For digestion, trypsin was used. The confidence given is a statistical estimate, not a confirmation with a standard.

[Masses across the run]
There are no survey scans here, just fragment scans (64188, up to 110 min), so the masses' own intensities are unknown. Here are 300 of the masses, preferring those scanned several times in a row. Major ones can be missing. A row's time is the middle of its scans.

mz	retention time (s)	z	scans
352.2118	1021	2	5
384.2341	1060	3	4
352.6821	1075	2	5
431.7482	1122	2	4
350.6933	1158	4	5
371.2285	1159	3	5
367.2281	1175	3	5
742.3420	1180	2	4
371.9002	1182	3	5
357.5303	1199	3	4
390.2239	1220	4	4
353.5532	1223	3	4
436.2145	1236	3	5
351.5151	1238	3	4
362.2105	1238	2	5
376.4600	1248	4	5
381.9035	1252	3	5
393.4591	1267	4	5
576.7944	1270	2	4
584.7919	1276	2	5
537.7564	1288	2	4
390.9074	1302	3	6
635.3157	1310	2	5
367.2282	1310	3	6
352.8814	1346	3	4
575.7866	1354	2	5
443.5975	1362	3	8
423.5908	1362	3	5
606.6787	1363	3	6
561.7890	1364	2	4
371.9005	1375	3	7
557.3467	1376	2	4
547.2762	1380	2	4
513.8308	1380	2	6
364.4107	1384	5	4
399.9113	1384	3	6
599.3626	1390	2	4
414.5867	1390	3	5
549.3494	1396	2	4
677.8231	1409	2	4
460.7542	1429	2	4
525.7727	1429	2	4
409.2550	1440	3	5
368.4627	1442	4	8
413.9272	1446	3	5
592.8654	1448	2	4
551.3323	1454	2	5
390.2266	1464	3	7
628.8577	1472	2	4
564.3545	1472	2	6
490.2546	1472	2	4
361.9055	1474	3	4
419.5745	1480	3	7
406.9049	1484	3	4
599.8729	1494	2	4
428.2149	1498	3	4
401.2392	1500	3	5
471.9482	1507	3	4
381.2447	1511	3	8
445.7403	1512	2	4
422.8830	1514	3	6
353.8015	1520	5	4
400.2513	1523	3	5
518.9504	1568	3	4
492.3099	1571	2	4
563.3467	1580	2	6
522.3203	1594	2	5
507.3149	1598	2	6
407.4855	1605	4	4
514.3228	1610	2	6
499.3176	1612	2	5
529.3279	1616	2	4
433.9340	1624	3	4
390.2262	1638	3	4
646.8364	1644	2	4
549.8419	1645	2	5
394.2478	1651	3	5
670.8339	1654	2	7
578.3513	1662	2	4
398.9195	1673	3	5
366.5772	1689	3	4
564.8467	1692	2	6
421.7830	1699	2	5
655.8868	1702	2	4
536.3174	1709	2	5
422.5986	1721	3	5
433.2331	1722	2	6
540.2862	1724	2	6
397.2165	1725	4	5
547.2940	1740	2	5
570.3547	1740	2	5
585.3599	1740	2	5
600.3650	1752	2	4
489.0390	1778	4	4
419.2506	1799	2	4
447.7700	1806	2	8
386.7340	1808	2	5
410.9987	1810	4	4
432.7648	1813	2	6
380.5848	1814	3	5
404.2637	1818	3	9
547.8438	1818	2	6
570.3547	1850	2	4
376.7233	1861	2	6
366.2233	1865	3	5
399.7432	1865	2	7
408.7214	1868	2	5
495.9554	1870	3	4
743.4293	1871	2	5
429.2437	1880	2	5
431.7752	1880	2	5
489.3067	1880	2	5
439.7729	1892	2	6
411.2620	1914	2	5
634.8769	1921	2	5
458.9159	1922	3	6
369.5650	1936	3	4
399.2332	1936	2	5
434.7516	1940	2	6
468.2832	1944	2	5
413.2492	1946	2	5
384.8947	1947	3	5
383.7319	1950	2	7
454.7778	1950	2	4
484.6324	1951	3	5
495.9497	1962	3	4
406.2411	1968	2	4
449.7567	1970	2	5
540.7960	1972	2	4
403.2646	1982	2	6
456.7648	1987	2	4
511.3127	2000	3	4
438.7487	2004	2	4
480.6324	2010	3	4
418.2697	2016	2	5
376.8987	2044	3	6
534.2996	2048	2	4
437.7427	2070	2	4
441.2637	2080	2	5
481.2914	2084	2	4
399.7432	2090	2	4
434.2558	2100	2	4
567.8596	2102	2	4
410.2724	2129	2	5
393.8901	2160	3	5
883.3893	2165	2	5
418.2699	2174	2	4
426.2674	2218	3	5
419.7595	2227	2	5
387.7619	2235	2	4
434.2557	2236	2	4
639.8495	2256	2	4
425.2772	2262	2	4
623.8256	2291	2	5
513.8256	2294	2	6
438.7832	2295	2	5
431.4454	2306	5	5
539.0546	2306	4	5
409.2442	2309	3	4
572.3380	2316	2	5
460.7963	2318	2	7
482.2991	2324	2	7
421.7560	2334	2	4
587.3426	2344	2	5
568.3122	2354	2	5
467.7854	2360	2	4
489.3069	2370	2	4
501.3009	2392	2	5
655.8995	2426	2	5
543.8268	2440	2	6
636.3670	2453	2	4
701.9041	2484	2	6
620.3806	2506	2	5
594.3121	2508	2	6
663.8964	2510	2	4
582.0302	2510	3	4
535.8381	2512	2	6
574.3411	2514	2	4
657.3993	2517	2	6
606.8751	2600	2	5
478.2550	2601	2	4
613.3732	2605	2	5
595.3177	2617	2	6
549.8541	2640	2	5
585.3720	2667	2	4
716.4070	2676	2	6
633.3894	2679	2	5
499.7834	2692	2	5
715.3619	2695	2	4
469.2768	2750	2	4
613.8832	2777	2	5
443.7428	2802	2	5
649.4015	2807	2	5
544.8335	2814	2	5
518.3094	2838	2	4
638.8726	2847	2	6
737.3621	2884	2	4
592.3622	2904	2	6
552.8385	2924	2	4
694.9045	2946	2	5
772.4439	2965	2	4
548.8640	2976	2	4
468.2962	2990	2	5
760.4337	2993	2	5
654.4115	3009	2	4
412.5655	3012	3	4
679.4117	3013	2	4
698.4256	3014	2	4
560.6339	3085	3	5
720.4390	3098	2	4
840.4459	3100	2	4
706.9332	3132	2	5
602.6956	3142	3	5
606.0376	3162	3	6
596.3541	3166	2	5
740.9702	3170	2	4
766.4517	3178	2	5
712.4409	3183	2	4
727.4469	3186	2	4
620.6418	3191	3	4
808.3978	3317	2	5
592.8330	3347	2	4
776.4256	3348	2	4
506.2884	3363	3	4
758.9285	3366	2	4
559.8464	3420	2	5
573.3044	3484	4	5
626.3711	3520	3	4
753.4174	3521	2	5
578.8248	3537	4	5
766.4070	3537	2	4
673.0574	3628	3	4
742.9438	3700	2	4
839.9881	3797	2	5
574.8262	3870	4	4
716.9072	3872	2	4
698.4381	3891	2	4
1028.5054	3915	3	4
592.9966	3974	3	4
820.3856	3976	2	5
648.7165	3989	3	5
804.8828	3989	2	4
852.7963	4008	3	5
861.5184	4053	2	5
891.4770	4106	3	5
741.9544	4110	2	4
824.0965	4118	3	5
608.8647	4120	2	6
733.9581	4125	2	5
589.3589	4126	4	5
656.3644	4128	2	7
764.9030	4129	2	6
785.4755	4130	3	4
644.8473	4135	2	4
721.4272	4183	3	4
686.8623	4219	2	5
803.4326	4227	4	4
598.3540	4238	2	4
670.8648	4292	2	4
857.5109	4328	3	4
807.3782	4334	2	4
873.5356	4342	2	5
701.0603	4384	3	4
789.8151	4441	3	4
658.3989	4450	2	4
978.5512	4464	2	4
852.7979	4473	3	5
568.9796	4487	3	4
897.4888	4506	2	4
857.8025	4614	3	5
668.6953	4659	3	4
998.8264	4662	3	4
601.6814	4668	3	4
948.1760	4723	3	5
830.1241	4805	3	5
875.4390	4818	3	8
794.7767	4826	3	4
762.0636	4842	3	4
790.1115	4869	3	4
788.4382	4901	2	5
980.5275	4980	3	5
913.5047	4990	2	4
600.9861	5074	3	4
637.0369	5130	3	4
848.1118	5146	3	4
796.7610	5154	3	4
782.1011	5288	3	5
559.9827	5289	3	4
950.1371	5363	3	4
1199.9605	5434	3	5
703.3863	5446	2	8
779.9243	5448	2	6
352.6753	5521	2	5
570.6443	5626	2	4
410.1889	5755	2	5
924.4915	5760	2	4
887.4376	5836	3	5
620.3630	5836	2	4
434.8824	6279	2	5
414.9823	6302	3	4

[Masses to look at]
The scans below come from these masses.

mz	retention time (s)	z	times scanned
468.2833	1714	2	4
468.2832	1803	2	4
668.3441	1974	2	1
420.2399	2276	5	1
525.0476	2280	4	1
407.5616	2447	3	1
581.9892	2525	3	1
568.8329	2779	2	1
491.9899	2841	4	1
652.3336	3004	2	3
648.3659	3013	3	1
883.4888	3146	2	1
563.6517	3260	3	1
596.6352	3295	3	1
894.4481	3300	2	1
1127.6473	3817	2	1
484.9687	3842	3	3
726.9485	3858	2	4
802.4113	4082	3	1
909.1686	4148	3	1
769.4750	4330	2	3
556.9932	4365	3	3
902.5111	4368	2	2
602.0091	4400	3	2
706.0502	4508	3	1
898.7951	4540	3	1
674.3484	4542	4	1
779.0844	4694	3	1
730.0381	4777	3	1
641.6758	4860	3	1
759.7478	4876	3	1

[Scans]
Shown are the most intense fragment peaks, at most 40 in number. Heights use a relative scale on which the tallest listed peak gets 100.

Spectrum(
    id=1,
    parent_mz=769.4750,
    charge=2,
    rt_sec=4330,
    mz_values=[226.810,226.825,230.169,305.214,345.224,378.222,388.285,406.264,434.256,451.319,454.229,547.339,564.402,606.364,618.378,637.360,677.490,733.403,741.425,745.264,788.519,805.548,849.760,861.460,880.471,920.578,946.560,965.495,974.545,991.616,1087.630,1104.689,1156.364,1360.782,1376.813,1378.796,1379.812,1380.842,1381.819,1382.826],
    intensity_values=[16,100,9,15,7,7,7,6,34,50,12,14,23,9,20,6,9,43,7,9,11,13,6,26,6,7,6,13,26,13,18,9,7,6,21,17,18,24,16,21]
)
Top candidate: [TMTpro]-EIADQLLK[TMTpro]
How sure: 0.50
Other contenders: [TMTpro]-EIADQILK[TMTpro] [0.50]
The sequence fits with Ile and with Leu.
Ion assignments (best match):
451.319 y1
564.402 y2
677.490 y3
805.548 y4
920.578 y5
991.616 y6
1104.689 y7
434.256 b1
547.339 b2
618.378 b3
733.403 b4
861.460 b5
974.545 b6
1087.630 b7
788.519 y4-17
406.264 a1
305.214 intact tag

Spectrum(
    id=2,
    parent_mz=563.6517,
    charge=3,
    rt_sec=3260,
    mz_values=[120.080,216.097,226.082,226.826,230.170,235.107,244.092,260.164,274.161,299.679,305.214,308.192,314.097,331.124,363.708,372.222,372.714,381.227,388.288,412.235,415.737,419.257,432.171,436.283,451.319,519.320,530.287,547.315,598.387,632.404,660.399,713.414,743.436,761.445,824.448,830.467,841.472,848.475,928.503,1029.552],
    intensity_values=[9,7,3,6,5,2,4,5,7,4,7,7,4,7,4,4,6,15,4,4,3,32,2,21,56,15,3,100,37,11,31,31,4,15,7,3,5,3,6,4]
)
Top candidate: [TMTpro]-NQITSQDFK[TMTpro]
How sure: 0.99
Ion assignments:
451.319 y1
598.387 y2
713.414 y3
841.472 y4
928.503 y5
1029.552 y6
419.257 b1
547.315 b2
660.399 b3
761.445 b4
848.475 b5
824.448 y4-17
412.235 y4-18^2+
530.287 b2-17
743.436 b4-18
830.467 b5-18
519.320 a2
632.404 a3
216.097 int. SQ
244.092 int. QD
331.124 int. SQD
432.171 int. TSQD
120.080 Imm-F
305.214 intact tag

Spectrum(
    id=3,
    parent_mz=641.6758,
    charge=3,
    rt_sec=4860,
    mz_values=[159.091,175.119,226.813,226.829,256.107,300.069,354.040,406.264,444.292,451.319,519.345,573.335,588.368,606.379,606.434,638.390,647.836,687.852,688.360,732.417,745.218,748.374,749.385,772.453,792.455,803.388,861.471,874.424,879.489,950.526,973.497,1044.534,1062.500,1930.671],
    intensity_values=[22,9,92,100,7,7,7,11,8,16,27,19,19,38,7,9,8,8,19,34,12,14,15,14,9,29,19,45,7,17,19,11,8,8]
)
Top candidate: [TMTpro]-TLSWSAVADDELGVR
How sure: 0.99
Ion assignments:
175.119 y1
444.292 y4
573.335 y5
688.360 y6
803.388 y7
874.424 y8
973.497 y9
1044.534 y10
406.264 b1
519.345 b2
606.379 b3
792.455 b4
879.489 b5
950.526 b6
588.368 b3-18
861.471 b5-18
159.091 Imm-W

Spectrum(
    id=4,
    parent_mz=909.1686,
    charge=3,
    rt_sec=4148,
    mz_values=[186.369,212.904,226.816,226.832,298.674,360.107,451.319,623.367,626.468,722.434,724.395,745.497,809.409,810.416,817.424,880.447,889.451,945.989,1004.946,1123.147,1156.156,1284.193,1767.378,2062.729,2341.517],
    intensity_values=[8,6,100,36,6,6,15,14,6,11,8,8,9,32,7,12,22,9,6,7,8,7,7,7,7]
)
Top candidate: [TMTpro]-EK[TMTpro]YTGMEADGSLLVGDK[TMTpro]
How sure: 0.90
Ion assignments:
451.319 y1
623.367 y3
722.434 y4
724.395 b7^2+
817.424 b9^2+
889.451 b11^2+
945.989 b12^2+
880.447 b11-18^2+

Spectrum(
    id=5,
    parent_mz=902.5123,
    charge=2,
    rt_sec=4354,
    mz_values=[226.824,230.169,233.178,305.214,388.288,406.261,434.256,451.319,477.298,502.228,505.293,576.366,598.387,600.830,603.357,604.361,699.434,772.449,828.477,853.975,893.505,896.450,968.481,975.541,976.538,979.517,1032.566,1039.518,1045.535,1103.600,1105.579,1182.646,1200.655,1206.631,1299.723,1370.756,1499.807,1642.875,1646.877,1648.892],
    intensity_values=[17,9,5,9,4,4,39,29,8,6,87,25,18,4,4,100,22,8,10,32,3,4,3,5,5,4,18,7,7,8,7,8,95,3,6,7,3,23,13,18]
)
Top candidate: [TMTpro]-EAVPAGFETFK[TMTpro]
How sure: 0.99
Ion assignments:
451.319 y1
598.387 y2
699.434 y3
828.477 y4
975.541 y5
1032.566 y6
1103.600 y7
1200.655 y8
600.830 y8^2+
1299.723 y9
1370.756 y10
434.256 b1
505.293 b2
604.361 b3
772.449 b5
976.538 b7
1105.579 b8
1206.631 b9
1182.646 y8-18
406.261 a1
477.298 a2
576.366 a3
893.505 p-18^2+
502.228 int. PAGFE
305.214 intact tag

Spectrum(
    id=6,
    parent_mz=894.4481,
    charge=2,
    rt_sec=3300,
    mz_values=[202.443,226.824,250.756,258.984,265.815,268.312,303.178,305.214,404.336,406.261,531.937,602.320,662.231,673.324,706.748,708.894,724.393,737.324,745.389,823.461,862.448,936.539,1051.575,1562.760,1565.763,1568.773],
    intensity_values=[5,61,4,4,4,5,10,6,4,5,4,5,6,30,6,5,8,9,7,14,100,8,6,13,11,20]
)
Top candidate: [TMTpro]-TGNFVIDSM[Oxidation]AEQR
How sure: 0.99
Ion assignments:
303.178 y2
737.324 y6
406.261 b1
724.393 b4
823.461 b5
936.539 b6
1051.575 b7
673.324 y6-64
862.448 p-64^2+
305.214 intact tag

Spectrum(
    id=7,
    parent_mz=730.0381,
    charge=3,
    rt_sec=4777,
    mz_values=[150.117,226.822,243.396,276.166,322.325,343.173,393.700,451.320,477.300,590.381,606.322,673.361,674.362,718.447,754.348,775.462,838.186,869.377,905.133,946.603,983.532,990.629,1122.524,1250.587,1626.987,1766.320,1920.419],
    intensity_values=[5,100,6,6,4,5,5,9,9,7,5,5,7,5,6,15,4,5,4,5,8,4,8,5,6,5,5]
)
Top candidate: [TMTpro]-TALQGVQGM[Oxidation]LDYWETR
How sure: 0.90
Ion assignments:
276.166 y2
754.348 y5
869.377 y6
477.300 b2
590.381 b3
718.447 b4
775.462 b5
1122.524 y9-64

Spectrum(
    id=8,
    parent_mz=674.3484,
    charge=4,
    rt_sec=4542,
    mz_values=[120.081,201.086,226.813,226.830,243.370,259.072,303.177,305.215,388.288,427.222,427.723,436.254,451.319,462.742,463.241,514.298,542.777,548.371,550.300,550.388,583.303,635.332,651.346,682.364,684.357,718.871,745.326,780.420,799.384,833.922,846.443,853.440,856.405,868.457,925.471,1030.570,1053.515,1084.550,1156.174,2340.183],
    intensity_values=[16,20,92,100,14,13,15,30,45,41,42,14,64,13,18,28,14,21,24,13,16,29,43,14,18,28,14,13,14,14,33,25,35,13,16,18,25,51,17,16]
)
Top candidate: [TMTpro]-MNTISSLETTDLPAAYHIEQR
How sure: 0.90
Ion assignments:
303.177 y2
682.364 y5
1084.550 y9
542.777 y9^2+
436.254 b1
550.300 b2
651.346 b3
305.215 intact tag

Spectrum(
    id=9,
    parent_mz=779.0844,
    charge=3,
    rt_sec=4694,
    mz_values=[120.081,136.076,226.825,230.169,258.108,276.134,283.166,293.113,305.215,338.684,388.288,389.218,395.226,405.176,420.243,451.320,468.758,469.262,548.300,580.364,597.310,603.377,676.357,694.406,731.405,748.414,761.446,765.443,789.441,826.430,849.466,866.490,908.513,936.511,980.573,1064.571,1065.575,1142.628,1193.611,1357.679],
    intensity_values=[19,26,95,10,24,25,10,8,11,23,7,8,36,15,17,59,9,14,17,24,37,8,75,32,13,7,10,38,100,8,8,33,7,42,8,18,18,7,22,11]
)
Top candidate: [TMTpro]-DQQLFQEYLTANEK[TMTpro]
How sure: 0.65
Other contenders: [TMTpro]-DQQIFQEYLTANEK[TMTpro] [0.30]
The sequence fits with Ile and with Leu.
Ion assignments (best match):
451.320 y1
580.364 y2
694.406 y3
765.443 y4
866.490 y5
1142.628 y7
420.243 b1
548.300 b2
676.357 b3
789.441 b4
936.511 b5
1064.571 b6
1193.611 b7
748.414 y4-17
849.466 y5-17
761.446 a4
908.513 a5
258.108 int. QE
276.134 int. FQ
293.113 int. EY
389.218 int. QLF
405.176 int. FQE
120.081 Imm-F
136.076 Imm-Y
305.215 intact tag
1065.575 b6 isotope

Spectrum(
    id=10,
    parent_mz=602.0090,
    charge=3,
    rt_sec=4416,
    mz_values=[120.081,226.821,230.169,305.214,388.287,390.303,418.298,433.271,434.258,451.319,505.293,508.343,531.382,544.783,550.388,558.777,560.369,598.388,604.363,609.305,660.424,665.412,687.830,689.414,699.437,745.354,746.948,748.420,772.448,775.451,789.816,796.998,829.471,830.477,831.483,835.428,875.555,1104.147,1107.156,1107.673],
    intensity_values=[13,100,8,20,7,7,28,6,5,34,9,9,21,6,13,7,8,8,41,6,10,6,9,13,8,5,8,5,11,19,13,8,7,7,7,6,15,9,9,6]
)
The same neutral mass as scan 5, at another charge. The peaks in common include scan 5's b1, b2, b3, b5, y1, y2 and y3.
Top candidate: [TMTpro]-EAVPAGFETFK[TMTpro]
How sure: 0.99
Ion assignments:
451.319 y1
598.388 y2
699.437 y3
434.258 b1
505.293 b2
604.363 b3
772.448 b5
829.471 b6
120.081 Imm-F
305.214 intact tag
830.477 b6 isotope
831.483 b6 2nd isotope

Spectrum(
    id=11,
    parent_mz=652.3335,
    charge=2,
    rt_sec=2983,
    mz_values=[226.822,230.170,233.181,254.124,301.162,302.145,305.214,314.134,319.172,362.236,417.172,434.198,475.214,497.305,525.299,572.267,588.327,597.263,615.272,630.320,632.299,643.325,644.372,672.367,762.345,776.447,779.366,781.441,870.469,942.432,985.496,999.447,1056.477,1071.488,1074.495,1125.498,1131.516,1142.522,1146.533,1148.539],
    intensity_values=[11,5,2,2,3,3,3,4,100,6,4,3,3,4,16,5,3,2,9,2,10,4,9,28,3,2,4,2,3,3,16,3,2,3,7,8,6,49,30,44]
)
Top candidate: [TMTpro]-GYFPTDGSR
How sure: 0.99
Ion assignments:
319.172 y3
434.198 y4
632.299 y6
779.366 y7
942.432 y8
362.236 b1
525.299 b2
672.367 b3
870.469 b5
985.496 b6
301.162 y3-18
302.145 y3-17
417.172 y4-17
615.272 y6-17
762.345 y7-17
497.305 a2
644.372 a3
643.325 p-18^2+
314.134 int. PTD
305.214 intact tag

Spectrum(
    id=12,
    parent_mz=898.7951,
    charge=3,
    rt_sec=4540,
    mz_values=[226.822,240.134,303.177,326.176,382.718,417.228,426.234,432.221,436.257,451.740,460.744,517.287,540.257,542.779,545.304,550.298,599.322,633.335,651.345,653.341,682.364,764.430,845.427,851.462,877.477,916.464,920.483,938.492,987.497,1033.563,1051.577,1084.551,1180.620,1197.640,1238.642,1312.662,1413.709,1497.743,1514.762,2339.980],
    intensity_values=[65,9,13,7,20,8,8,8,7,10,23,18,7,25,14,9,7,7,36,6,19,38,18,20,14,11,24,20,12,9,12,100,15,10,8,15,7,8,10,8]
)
Same neutral mass as scan 8, at another charge and at about the same time. Shared peaks include scan 8's b1, b2, b3, y2, y5, y9 and y9^2+.
Top candidate: [TMTpro]-MNTISSLETTDLPAAYHIEQR
How sure: 0.99
Ion assignments:
303.177 y2
432.221 y3
545.304 y4
682.364 y5
845.427 y6
916.464 y7
987.497 y8
1084.551 y9
542.779 y9^2+
1197.640 y10
599.322 y10^2+
1312.662 y11
1413.709 y12
1514.762 y13
436.257 b1
550.298 b2
651.345 b3
764.430 b4
851.462 b5
938.492 b6
1051.577 b7
1180.620 b8
1497.743 b11
633.335 b3-18
920.483 b6-18
1033.563 b7-18
240.134 int. PAA
540.257 int. PAAYH
653.341 int. PAAYHI

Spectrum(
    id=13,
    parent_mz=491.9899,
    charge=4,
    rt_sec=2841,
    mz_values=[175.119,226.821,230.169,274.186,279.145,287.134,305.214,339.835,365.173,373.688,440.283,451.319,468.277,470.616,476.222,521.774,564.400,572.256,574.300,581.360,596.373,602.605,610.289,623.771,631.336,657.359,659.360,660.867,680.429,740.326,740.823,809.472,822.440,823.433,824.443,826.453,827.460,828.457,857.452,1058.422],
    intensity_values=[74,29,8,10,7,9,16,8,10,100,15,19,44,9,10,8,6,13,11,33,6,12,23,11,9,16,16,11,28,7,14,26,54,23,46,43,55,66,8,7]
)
Top candidate: [TMTpro]-YYAMDRDNRWDR
How sure: 0.95
Ion assignments:
175.119 y1
476.222 y3
373.688 y5^2+
339.835 y7^3+
468.277 b1
631.336 b2
610.289 b7^2+
365.173 y5-17^2+
623.771 y9-17^2+
740.326 y11-18^2+
740.823 y11-17^2+
440.283 a1
572.256 int. DNRW
305.214 intact tag

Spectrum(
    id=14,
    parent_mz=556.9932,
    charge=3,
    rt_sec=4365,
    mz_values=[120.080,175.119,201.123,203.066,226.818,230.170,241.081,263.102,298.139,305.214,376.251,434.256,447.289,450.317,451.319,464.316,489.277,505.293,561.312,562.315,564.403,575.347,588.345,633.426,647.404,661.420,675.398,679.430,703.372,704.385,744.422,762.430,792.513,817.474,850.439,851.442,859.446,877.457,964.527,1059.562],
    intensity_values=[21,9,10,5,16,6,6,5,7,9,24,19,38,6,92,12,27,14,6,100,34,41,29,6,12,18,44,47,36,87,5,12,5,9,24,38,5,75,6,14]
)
Top candidate: [TMTpro]-QSEIDDLLK[TMTpro]
How sure: 0.80
Other contenders: [TMTpro]-QSEIDLDLK[TMTpro] [0.10]; [TMTpro]-QESIDDLLK[TMTpro] [0.05]
The order of two neighbouring residues is in doubt.
Ion assignments (best match):
451.319 y1
564.403 y2
792.513 y4
762.430 b4
877.457 b5
744.422 b4-18
859.446 b5-18
305.214 intact tag

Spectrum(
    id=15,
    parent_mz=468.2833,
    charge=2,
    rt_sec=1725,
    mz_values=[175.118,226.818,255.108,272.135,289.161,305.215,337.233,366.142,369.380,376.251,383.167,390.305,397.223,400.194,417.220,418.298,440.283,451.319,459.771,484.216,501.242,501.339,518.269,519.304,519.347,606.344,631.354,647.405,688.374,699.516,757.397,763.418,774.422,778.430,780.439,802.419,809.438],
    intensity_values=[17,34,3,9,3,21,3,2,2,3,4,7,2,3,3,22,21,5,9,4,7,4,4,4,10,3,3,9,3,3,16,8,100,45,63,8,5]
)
Top candidate: [TMTpro]-ITGAGGR
How sure: 0.95
Ion assignments:
175.118 y1
289.161 y3
417.220 y5
518.269 y6
418.298 b1
519.347 b2
647.405 b4
272.135 y3-17
400.194 y5-17
501.242 y6-17
501.339 b2-18
390.305 a1
459.771 p-17^2+
305.215 intact tag

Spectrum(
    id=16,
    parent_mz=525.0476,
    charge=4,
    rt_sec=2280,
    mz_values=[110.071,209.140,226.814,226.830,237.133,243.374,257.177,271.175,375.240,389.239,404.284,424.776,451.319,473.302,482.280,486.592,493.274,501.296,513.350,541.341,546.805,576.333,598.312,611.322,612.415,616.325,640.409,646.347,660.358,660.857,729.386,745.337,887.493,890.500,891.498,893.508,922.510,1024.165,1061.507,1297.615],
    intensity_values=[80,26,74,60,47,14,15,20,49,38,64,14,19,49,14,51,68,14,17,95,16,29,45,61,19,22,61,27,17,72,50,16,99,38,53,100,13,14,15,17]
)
Top candidate: [TMTpro]-VHVHVEEGSPK[TMTpro]DR
How sure: 0.99
Ion assignments:
482.280 y6^2+
546.805 y7^2+
611.322 y8^2+
660.857 y9^2+
729.386 y10^2+
486.592 y10^3+
404.284 b1
541.341 b2
271.175 b2^2+
640.409 b3
389.239 b4^2+
513.350 a2
612.415 a3
209.140 int. HV-28
237.133 int. HV
110.071 Imm-H

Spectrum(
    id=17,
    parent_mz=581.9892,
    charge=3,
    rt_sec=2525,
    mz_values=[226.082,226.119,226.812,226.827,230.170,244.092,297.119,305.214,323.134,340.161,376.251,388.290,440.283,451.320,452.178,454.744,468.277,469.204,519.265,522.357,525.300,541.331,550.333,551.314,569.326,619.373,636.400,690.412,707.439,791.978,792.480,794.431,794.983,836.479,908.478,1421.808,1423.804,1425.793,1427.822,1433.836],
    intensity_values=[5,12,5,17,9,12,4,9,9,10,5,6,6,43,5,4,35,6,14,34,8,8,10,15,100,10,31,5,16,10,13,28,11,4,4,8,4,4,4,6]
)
Top candidate: [TMTpro]-YTPQNEANAK[TMTpro]
How sure: 0.99
Ion assignments:
451.320 y1
522.357 y2
636.400 y3
707.439 y4
836.479 y5
468.277 b1
569.326 b2
794.431 b4
908.478 b5
619.373 y3-17
690.412 y4-17
551.314 b2-18
440.283 a1
541.331 a2
226.082 int. NE-18
226.119 int. PQ
244.092 int. NE
340.161 int. PQN
469.204 int. PQNE
305.214 intact tag

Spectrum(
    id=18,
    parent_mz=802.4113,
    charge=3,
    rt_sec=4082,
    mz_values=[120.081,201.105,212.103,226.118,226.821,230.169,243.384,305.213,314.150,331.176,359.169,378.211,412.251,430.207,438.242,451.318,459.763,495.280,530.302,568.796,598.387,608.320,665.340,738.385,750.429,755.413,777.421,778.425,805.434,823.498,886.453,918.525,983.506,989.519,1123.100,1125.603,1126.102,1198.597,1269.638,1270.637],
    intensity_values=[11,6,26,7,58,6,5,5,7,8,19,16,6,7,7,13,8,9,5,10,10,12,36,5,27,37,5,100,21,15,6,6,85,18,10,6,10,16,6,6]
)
Top candidate: [TMTpro]-SSEGLPNFASQPMPQQNLR
How sure: 0.85
Ion assignments:
530.302 y4
755.413 y6
378.211 y6^2+
886.453 y7
983.506 y8
1198.597 y10
1269.638 y11
608.320 b3
665.340 b4
778.425 b5
989.519 b7
738.385 y6-17
750.429 a5
212.103 int. PN
226.118 int. QP
359.169 int. PNF
430.207 int. PNFA
120.081 Imm-F
305.213 intact tag
1270.637 y11 isotope

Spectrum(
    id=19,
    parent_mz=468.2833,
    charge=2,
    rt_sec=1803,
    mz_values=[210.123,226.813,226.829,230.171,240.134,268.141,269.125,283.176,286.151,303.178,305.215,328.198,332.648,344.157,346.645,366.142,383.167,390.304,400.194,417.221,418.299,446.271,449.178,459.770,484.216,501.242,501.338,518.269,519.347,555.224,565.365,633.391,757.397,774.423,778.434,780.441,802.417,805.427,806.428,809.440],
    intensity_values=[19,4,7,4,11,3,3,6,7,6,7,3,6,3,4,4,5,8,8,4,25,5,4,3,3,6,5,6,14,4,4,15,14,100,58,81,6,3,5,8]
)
Same precursor as scan 15. The peaks in common include scan 15's b1, b2, y5 and y6.
Top candidate: [TMTpro]-ITGAGGR
How sure: 0.50
Other contenders: [TMTpro]-ITGGAGR [0.25]
The order of two neighbouring residues is in doubt.
Ion assignments (best match):
417.221 y5
518.269 y6
418.299 b1
519.347 b2
400.194 y5-17
501.242 y6-17
501.338 b2-18
390.304 a1
459.770 p-17^2+
305.215 intact tag

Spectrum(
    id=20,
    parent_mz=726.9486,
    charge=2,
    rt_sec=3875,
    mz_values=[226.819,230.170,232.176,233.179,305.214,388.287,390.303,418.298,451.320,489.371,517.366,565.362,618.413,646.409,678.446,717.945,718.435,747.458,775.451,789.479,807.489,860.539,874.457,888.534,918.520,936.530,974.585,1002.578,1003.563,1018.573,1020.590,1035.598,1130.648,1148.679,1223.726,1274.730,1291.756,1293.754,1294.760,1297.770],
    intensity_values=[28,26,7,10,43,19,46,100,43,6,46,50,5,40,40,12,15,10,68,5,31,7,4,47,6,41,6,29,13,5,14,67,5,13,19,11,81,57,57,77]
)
Top candidate: [TMTpro]-IVEELNK[TMTpro]
How sure: 0.99
Ion assignments:
451.320 y1
565.362 y2
678.446 y3
807.489 y4
936.530 y5
1035.598 y6
418.298 b1
517.366 b2
646.409 b3
775.451 b4
888.534 b5
1002.578 b6
789.479 y4-18
918.520 y5-18
1018.573 y6-17
390.303 a1
489.371 a2
618.413 a3
747.458 a4
860.539 a5
974.585 a6
717.945 p-18^2+
718.435 p-17^2+
305.214 intact tag

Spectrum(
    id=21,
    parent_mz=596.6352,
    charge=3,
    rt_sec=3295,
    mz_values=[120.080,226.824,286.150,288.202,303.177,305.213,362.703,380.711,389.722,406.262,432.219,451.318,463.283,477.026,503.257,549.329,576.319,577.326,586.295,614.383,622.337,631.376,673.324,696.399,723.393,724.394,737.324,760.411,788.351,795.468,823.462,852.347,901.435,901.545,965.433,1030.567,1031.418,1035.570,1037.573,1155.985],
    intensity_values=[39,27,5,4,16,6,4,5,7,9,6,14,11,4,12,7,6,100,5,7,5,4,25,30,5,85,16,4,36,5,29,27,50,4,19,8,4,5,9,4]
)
The same neutral mass as scan 6, in a different charge state and at about the same time. Recurring here: scan 6's b1, b4, b5, y2 and y6.
Top candidate: [TMTpro]-TGNFVIDSM[Oxidation]AEQR
How sure: 0.99
Ion assignments:
303.177 y2
432.219 y3
503.257 y4
737.324 y6
852.347 y7
965.433 y8
406.262 b1
463.283 b2
577.326 b3
724.394 b4
823.462 b5
286.150 y2-17
586.295 y5-64
673.324 y6-64
788.351 y7-64
901.435 y8-64
549.329 a3
696.399 a4
795.468 a5
120.080 Imm-F
305.213 intact tag

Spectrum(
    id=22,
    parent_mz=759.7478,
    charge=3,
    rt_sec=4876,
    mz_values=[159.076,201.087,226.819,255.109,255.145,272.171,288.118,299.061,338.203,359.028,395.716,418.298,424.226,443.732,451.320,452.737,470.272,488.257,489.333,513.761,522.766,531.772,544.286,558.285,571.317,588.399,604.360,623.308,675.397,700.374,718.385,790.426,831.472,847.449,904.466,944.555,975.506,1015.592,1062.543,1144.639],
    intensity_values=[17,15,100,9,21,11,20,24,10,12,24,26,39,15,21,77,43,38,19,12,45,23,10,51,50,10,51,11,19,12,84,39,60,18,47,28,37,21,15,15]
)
Top candidate: [TMTpro]-IADADGGASAEALLFTPTPR
How sure: 0.90
Ion assignments:
272.171 y2
470.272 y4
571.317 y5
718.385 y6
831.472 y7
944.555 y8
1015.592 y9
1144.639 y10
418.298 b1
489.333 b2
604.360 b3
675.397 b4
790.426 b5
847.449 b6
904.466 b7
975.506 b8
1062.543 b9
255.145 y2-17
700.374 y6-18
159.076 int. AS
201.087 int. AE
288.118 int. SAE

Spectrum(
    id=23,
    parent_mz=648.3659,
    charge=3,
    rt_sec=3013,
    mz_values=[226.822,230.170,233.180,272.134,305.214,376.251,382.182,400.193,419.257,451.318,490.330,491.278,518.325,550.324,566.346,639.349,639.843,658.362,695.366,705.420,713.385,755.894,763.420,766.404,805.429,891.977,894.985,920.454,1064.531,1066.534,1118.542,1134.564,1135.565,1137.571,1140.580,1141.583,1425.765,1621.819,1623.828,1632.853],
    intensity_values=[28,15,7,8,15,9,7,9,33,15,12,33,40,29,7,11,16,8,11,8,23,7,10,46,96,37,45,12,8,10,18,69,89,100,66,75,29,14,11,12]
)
Top candidate: [TMTpro]-NVPGGDYTIRDK[TMTpro]
How sure: 0.90
Ion assignments:
451.318 y1
566.346 y2
550.324 y6^2+
1425.765 y10
713.385 y10^2+
419.257 b1
518.325 b2
705.420 y3-17
490.330 a2
305.214 intact tag
Probably co-isolated: [TMTpro]-ADFGAIQNR/2 at m/z 648.35, with b2 491.278, y6 658.362, b4 695.366, b5 766.404, y7 805.429, y8 920.454

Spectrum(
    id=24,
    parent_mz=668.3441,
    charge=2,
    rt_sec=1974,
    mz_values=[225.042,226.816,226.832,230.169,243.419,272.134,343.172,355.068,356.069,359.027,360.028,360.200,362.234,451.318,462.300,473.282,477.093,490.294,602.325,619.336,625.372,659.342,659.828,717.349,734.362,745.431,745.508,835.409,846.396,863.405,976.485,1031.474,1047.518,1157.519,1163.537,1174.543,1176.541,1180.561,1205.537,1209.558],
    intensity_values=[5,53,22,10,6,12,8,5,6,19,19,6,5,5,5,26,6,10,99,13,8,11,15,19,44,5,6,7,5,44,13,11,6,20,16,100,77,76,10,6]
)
Top candidate: [TMTpro]-GQEDELANR
How sure: 0.99
Ion assignments:
360.200 y3
473.282 y4
602.325 y5
717.349 y6
846.396 y7
362.234 b1
490.294 b2
619.336 b3
734.362 b4
863.405 b5
976.485 b6
1047.518 b7
272.134 y2-17
343.172 y3-17
462.300 a2
835.409 a5
659.342 p-18^2+
659.828 p-17^2+

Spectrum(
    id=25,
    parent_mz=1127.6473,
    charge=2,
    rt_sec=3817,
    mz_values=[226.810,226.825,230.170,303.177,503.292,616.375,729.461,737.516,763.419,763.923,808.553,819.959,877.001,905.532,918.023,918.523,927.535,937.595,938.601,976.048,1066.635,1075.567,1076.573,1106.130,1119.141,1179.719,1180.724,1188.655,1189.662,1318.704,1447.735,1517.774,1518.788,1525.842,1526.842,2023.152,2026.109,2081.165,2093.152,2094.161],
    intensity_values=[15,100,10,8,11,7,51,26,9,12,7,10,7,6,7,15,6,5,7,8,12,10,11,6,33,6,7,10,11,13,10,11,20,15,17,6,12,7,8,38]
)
Top candidate: [TMTpro]-K[TMTpro]AEEISSGDLITVAGR
How sure: 0.99
Ion assignments:
303.177 y3
503.292 y5
616.375 y6
729.461 y7
1075.567 y11
1188.655 y12
1517.774 y15
737.516 b1
808.553 b2
937.595 b3
1066.635 b4
1179.719 b5
1525.842 b9
763.419 b9^2+
819.959 b10^2+
2023.152 b14
918.023 b12-18^2+
1119.141 p-17^2+
763.923 b9^2+ isotope
1076.573 y11 isotope
1180.724 b5 isotope
1189.662 y12 isotope
1526.842 b9 isotope

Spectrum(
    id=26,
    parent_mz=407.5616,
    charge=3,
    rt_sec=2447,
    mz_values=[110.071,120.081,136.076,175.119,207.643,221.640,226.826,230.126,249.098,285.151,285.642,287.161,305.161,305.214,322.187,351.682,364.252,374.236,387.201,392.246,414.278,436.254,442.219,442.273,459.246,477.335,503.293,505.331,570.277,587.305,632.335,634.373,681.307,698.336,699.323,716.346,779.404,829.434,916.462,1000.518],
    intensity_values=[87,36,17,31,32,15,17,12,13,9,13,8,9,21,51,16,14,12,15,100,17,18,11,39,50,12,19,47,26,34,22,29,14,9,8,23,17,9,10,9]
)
Top candidate: [TMTpro]-SLEQHFR
How sure: 0.99
Ion assignments:
175.119 y1
322.187 y2
459.246 y3
230.126 y3^2+
587.305 y4
716.346 y5
829.434 y6
392.246 b1
505.331 b2
634.373 b3
305.161 y2-17
442.219 y3-17
570.277 y4-17
285.642 y4-17^2+
698.336 y5-18
699.323 y5-17
364.252 a1
477.335 a2
110.071 Imm-H
120.081 Imm-F
305.214 intact tag

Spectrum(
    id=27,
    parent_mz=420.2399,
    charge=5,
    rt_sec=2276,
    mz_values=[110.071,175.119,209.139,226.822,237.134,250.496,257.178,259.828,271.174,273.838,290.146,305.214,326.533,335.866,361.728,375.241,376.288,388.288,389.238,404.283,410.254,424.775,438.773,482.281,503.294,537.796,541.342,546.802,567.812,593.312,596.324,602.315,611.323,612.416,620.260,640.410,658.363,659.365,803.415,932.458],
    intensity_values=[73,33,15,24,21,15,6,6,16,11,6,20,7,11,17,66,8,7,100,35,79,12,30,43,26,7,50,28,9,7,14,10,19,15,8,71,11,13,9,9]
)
The same neutral mass as scan 16, at another charge and at about the same time. Shared peaks include that scan's b1, b2, b2^2+, b3, b4^2+, y6^2+, y7^2+ and y8^2+.
Top candidate: [TMTpro]-VHVHVEEGSPK[TMTpro]DR
How sure: 0.99
Ion assignments:
175.119 y1
290.146 y2
361.728 y3^2+
410.254 y4^2+
273.838 y4^3+
482.281 y6^2+
546.802 y7^2+
611.323 y8^2+
404.283 b1
541.342 b2
271.174 b2^2+
640.410 b3
389.238 b4^2+
259.828 b4^3+
438.773 b5^2+
503.294 b6^2+
335.866 b6^3+
567.812 b7^2+
596.324 b8^2+
537.796 y7-18^2+
602.315 y8-18^2+
376.288 a1
612.416 a3
209.139 int. HV-28
237.134 int. HV
110.071 Imm-H
305.214 intact tag

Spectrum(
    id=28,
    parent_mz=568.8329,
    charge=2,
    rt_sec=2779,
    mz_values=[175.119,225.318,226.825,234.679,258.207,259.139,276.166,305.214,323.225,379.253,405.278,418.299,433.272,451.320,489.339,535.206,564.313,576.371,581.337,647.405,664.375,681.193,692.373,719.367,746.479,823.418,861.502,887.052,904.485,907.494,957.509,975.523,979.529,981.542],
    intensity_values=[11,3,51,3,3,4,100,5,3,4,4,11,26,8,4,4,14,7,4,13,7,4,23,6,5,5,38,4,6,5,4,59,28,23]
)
Top candidate: [TMTpro]-LASAVDTR
How sure: 0.99
Ion assignments:
175.119 y1
276.166 y2
719.367 y7
418.299 b1
489.339 b2
576.371 b3
647.405 b4
746.479 b5
861.502 b6
259.139 y2-17
305.214 intact tag

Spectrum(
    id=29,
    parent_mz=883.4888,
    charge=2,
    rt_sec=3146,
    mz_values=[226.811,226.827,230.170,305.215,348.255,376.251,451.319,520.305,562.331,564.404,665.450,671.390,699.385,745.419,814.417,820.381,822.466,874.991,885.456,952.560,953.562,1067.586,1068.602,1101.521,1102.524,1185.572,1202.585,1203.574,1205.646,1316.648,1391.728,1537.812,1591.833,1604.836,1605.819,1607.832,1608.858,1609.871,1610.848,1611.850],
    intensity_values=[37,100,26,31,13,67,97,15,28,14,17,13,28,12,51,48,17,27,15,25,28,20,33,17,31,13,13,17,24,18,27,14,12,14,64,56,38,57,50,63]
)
Top candidate: [TMTpro]-AWHDASETIK[TMTpro]
How sure: 0.99
Ion assignments:
451.319 y1
564.404 y2
665.450 y3
952.560 y6
1067.586 y7
376.251 b1
562.331 b2
699.385 b3
814.417 b4
885.456 b5
1101.521 b7
1202.585 b8
348.255 a1
671.390 a3
305.215 intact tag
953.562 y6 isotope

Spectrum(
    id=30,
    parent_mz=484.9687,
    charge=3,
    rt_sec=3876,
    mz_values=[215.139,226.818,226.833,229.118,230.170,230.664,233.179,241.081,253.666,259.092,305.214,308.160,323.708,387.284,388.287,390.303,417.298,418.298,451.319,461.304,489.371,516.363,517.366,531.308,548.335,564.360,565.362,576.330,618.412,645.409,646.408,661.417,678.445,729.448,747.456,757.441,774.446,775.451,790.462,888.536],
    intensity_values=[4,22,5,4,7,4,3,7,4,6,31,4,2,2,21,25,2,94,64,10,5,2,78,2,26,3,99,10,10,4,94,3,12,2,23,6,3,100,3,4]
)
Same neutral mass as scan 20, at another charge and at about the same time. Recurring here: that scan's b1, b2, b3, b4, b5, y1, y2 and y3.
Top candidate: [TMTpro]-IVEELNK[TMTpro]
How sure: 0.99
Ion assignments:
451.319 y1
565.362 y2
678.445 y3
418.298 b1
517.366 b2
646.408 b3
775.451 b4
888.536 b5
548.335 y2-17
661.417 y3-17
790.462 y4-17
757.441 b4-18
390.303 a1
489.371 a2
618.412 a3
747.456 a4
229.118 int. VE
241.081 int. EE-18
259.092 int. EE
305.214 intact tag

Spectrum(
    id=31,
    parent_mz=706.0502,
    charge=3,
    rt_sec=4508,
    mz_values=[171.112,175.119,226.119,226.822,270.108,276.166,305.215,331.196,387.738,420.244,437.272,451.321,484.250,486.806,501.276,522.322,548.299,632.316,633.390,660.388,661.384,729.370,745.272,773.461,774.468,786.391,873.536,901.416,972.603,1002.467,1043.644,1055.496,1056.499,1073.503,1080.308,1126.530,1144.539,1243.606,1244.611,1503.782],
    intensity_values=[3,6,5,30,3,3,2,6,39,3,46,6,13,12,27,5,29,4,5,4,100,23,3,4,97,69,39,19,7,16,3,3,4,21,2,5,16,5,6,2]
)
Top candidate: [TMTpro]-DGAILVVAATDGPMPQTR
How sure: 0.99
Ion assignments:
175.119 y1
276.166 y2
501.276 y4
632.316 y5
729.370 y6
786.391 y7
901.416 y8
1002.467 y9
1073.503 y10
1144.539 y11
1243.606 y12
420.244 b1
548.299 b3
661.384 b4
774.468 b5
873.536 b6
972.603 b7
1043.644 b8
484.250 y4-17
1055.496 y10-18
1126.530 y11-18
633.390 a4
171.112 int. VA
226.119 int. PQ
270.108 int. DGP
305.215 intact tag
1244.611 y12 isotope

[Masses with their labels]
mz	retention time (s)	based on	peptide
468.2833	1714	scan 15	[TMTpro]-ITGAGGR
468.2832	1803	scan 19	[TMTpro]-ITGAGGR (uncertain)
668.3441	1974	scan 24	[TMTpro]-GQEDELANR
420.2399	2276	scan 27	[TMTpro]-VHVHVEEGSPK[TMTpro]DR
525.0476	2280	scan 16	[TMTpro]-VHVHVEEGSPK[TMTpro]DR
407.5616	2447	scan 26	[TMTpro]-SLEQHFR
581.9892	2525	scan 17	[TMTpro]-YTPQNEANAK[TMTpro]
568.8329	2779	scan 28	[TMTpro]-LASAVDTR
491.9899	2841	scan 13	[TMTpro]-YYAMDRDNRWDR
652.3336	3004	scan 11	[TMTpro]-GYFPTDGSR
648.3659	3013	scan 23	[TMTpro]-NVPGGDYTIRDK[TMTpro]
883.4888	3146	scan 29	[TMTpro]-AWHDASETIK[TMTpro]
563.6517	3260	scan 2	[TMTpro]-NQITSQDFK[TMTpro]
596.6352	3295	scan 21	[TMTpro]-TGNFVIDSM[Oxidation]AEQR
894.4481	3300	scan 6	[TMTpro]-TGNFVIDSM[Oxidation]AEQR
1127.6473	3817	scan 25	[TMTpro]-K[TMTpro]AEEISSGDLITVAGR
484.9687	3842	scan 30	[TMTpro]-IVEELNK[TMTpro]
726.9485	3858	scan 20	[TMTpro]-IVEELNK[TMTpro]
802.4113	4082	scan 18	[TMTpro]-SSEGLPNFASQPMPQQNLR
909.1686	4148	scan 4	[TMTpro]-EK[TMTpro]YTGMEADGSLLVGDK[TMTpro]
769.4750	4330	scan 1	[TMTpro]-EIADQLLK[TMTpro] (I or L uncertain)
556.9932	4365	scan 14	[TMTpro]-QSEIDDLLK[TMTpro] (uncertain)
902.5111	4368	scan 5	[TMTpro]-EAVPAGFETFK[TMTpro]
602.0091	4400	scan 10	[TMTpro]-EAVPAGFETFK[TMTpro]
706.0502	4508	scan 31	[TMTpro]-DGAILVVAATDGPMPQTR
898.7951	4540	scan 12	[TMTpro]-MNTISSLETTDLPAAYHIEQR
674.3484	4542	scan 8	[TMTpro]-MNTISSLETTDLPAAYHIEQR
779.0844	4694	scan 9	[TMTpro]-DQQLFQEYLTANEK[TMTpro] (I or L uncertain)
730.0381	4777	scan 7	[TMTpro]-TALQGVQGM[Oxidation]LDYWETR
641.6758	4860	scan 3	[TMTpro]-TLSWSAVADDELGVR
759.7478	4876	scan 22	[TMTpro]-IADADGGASAEALLFTPTPR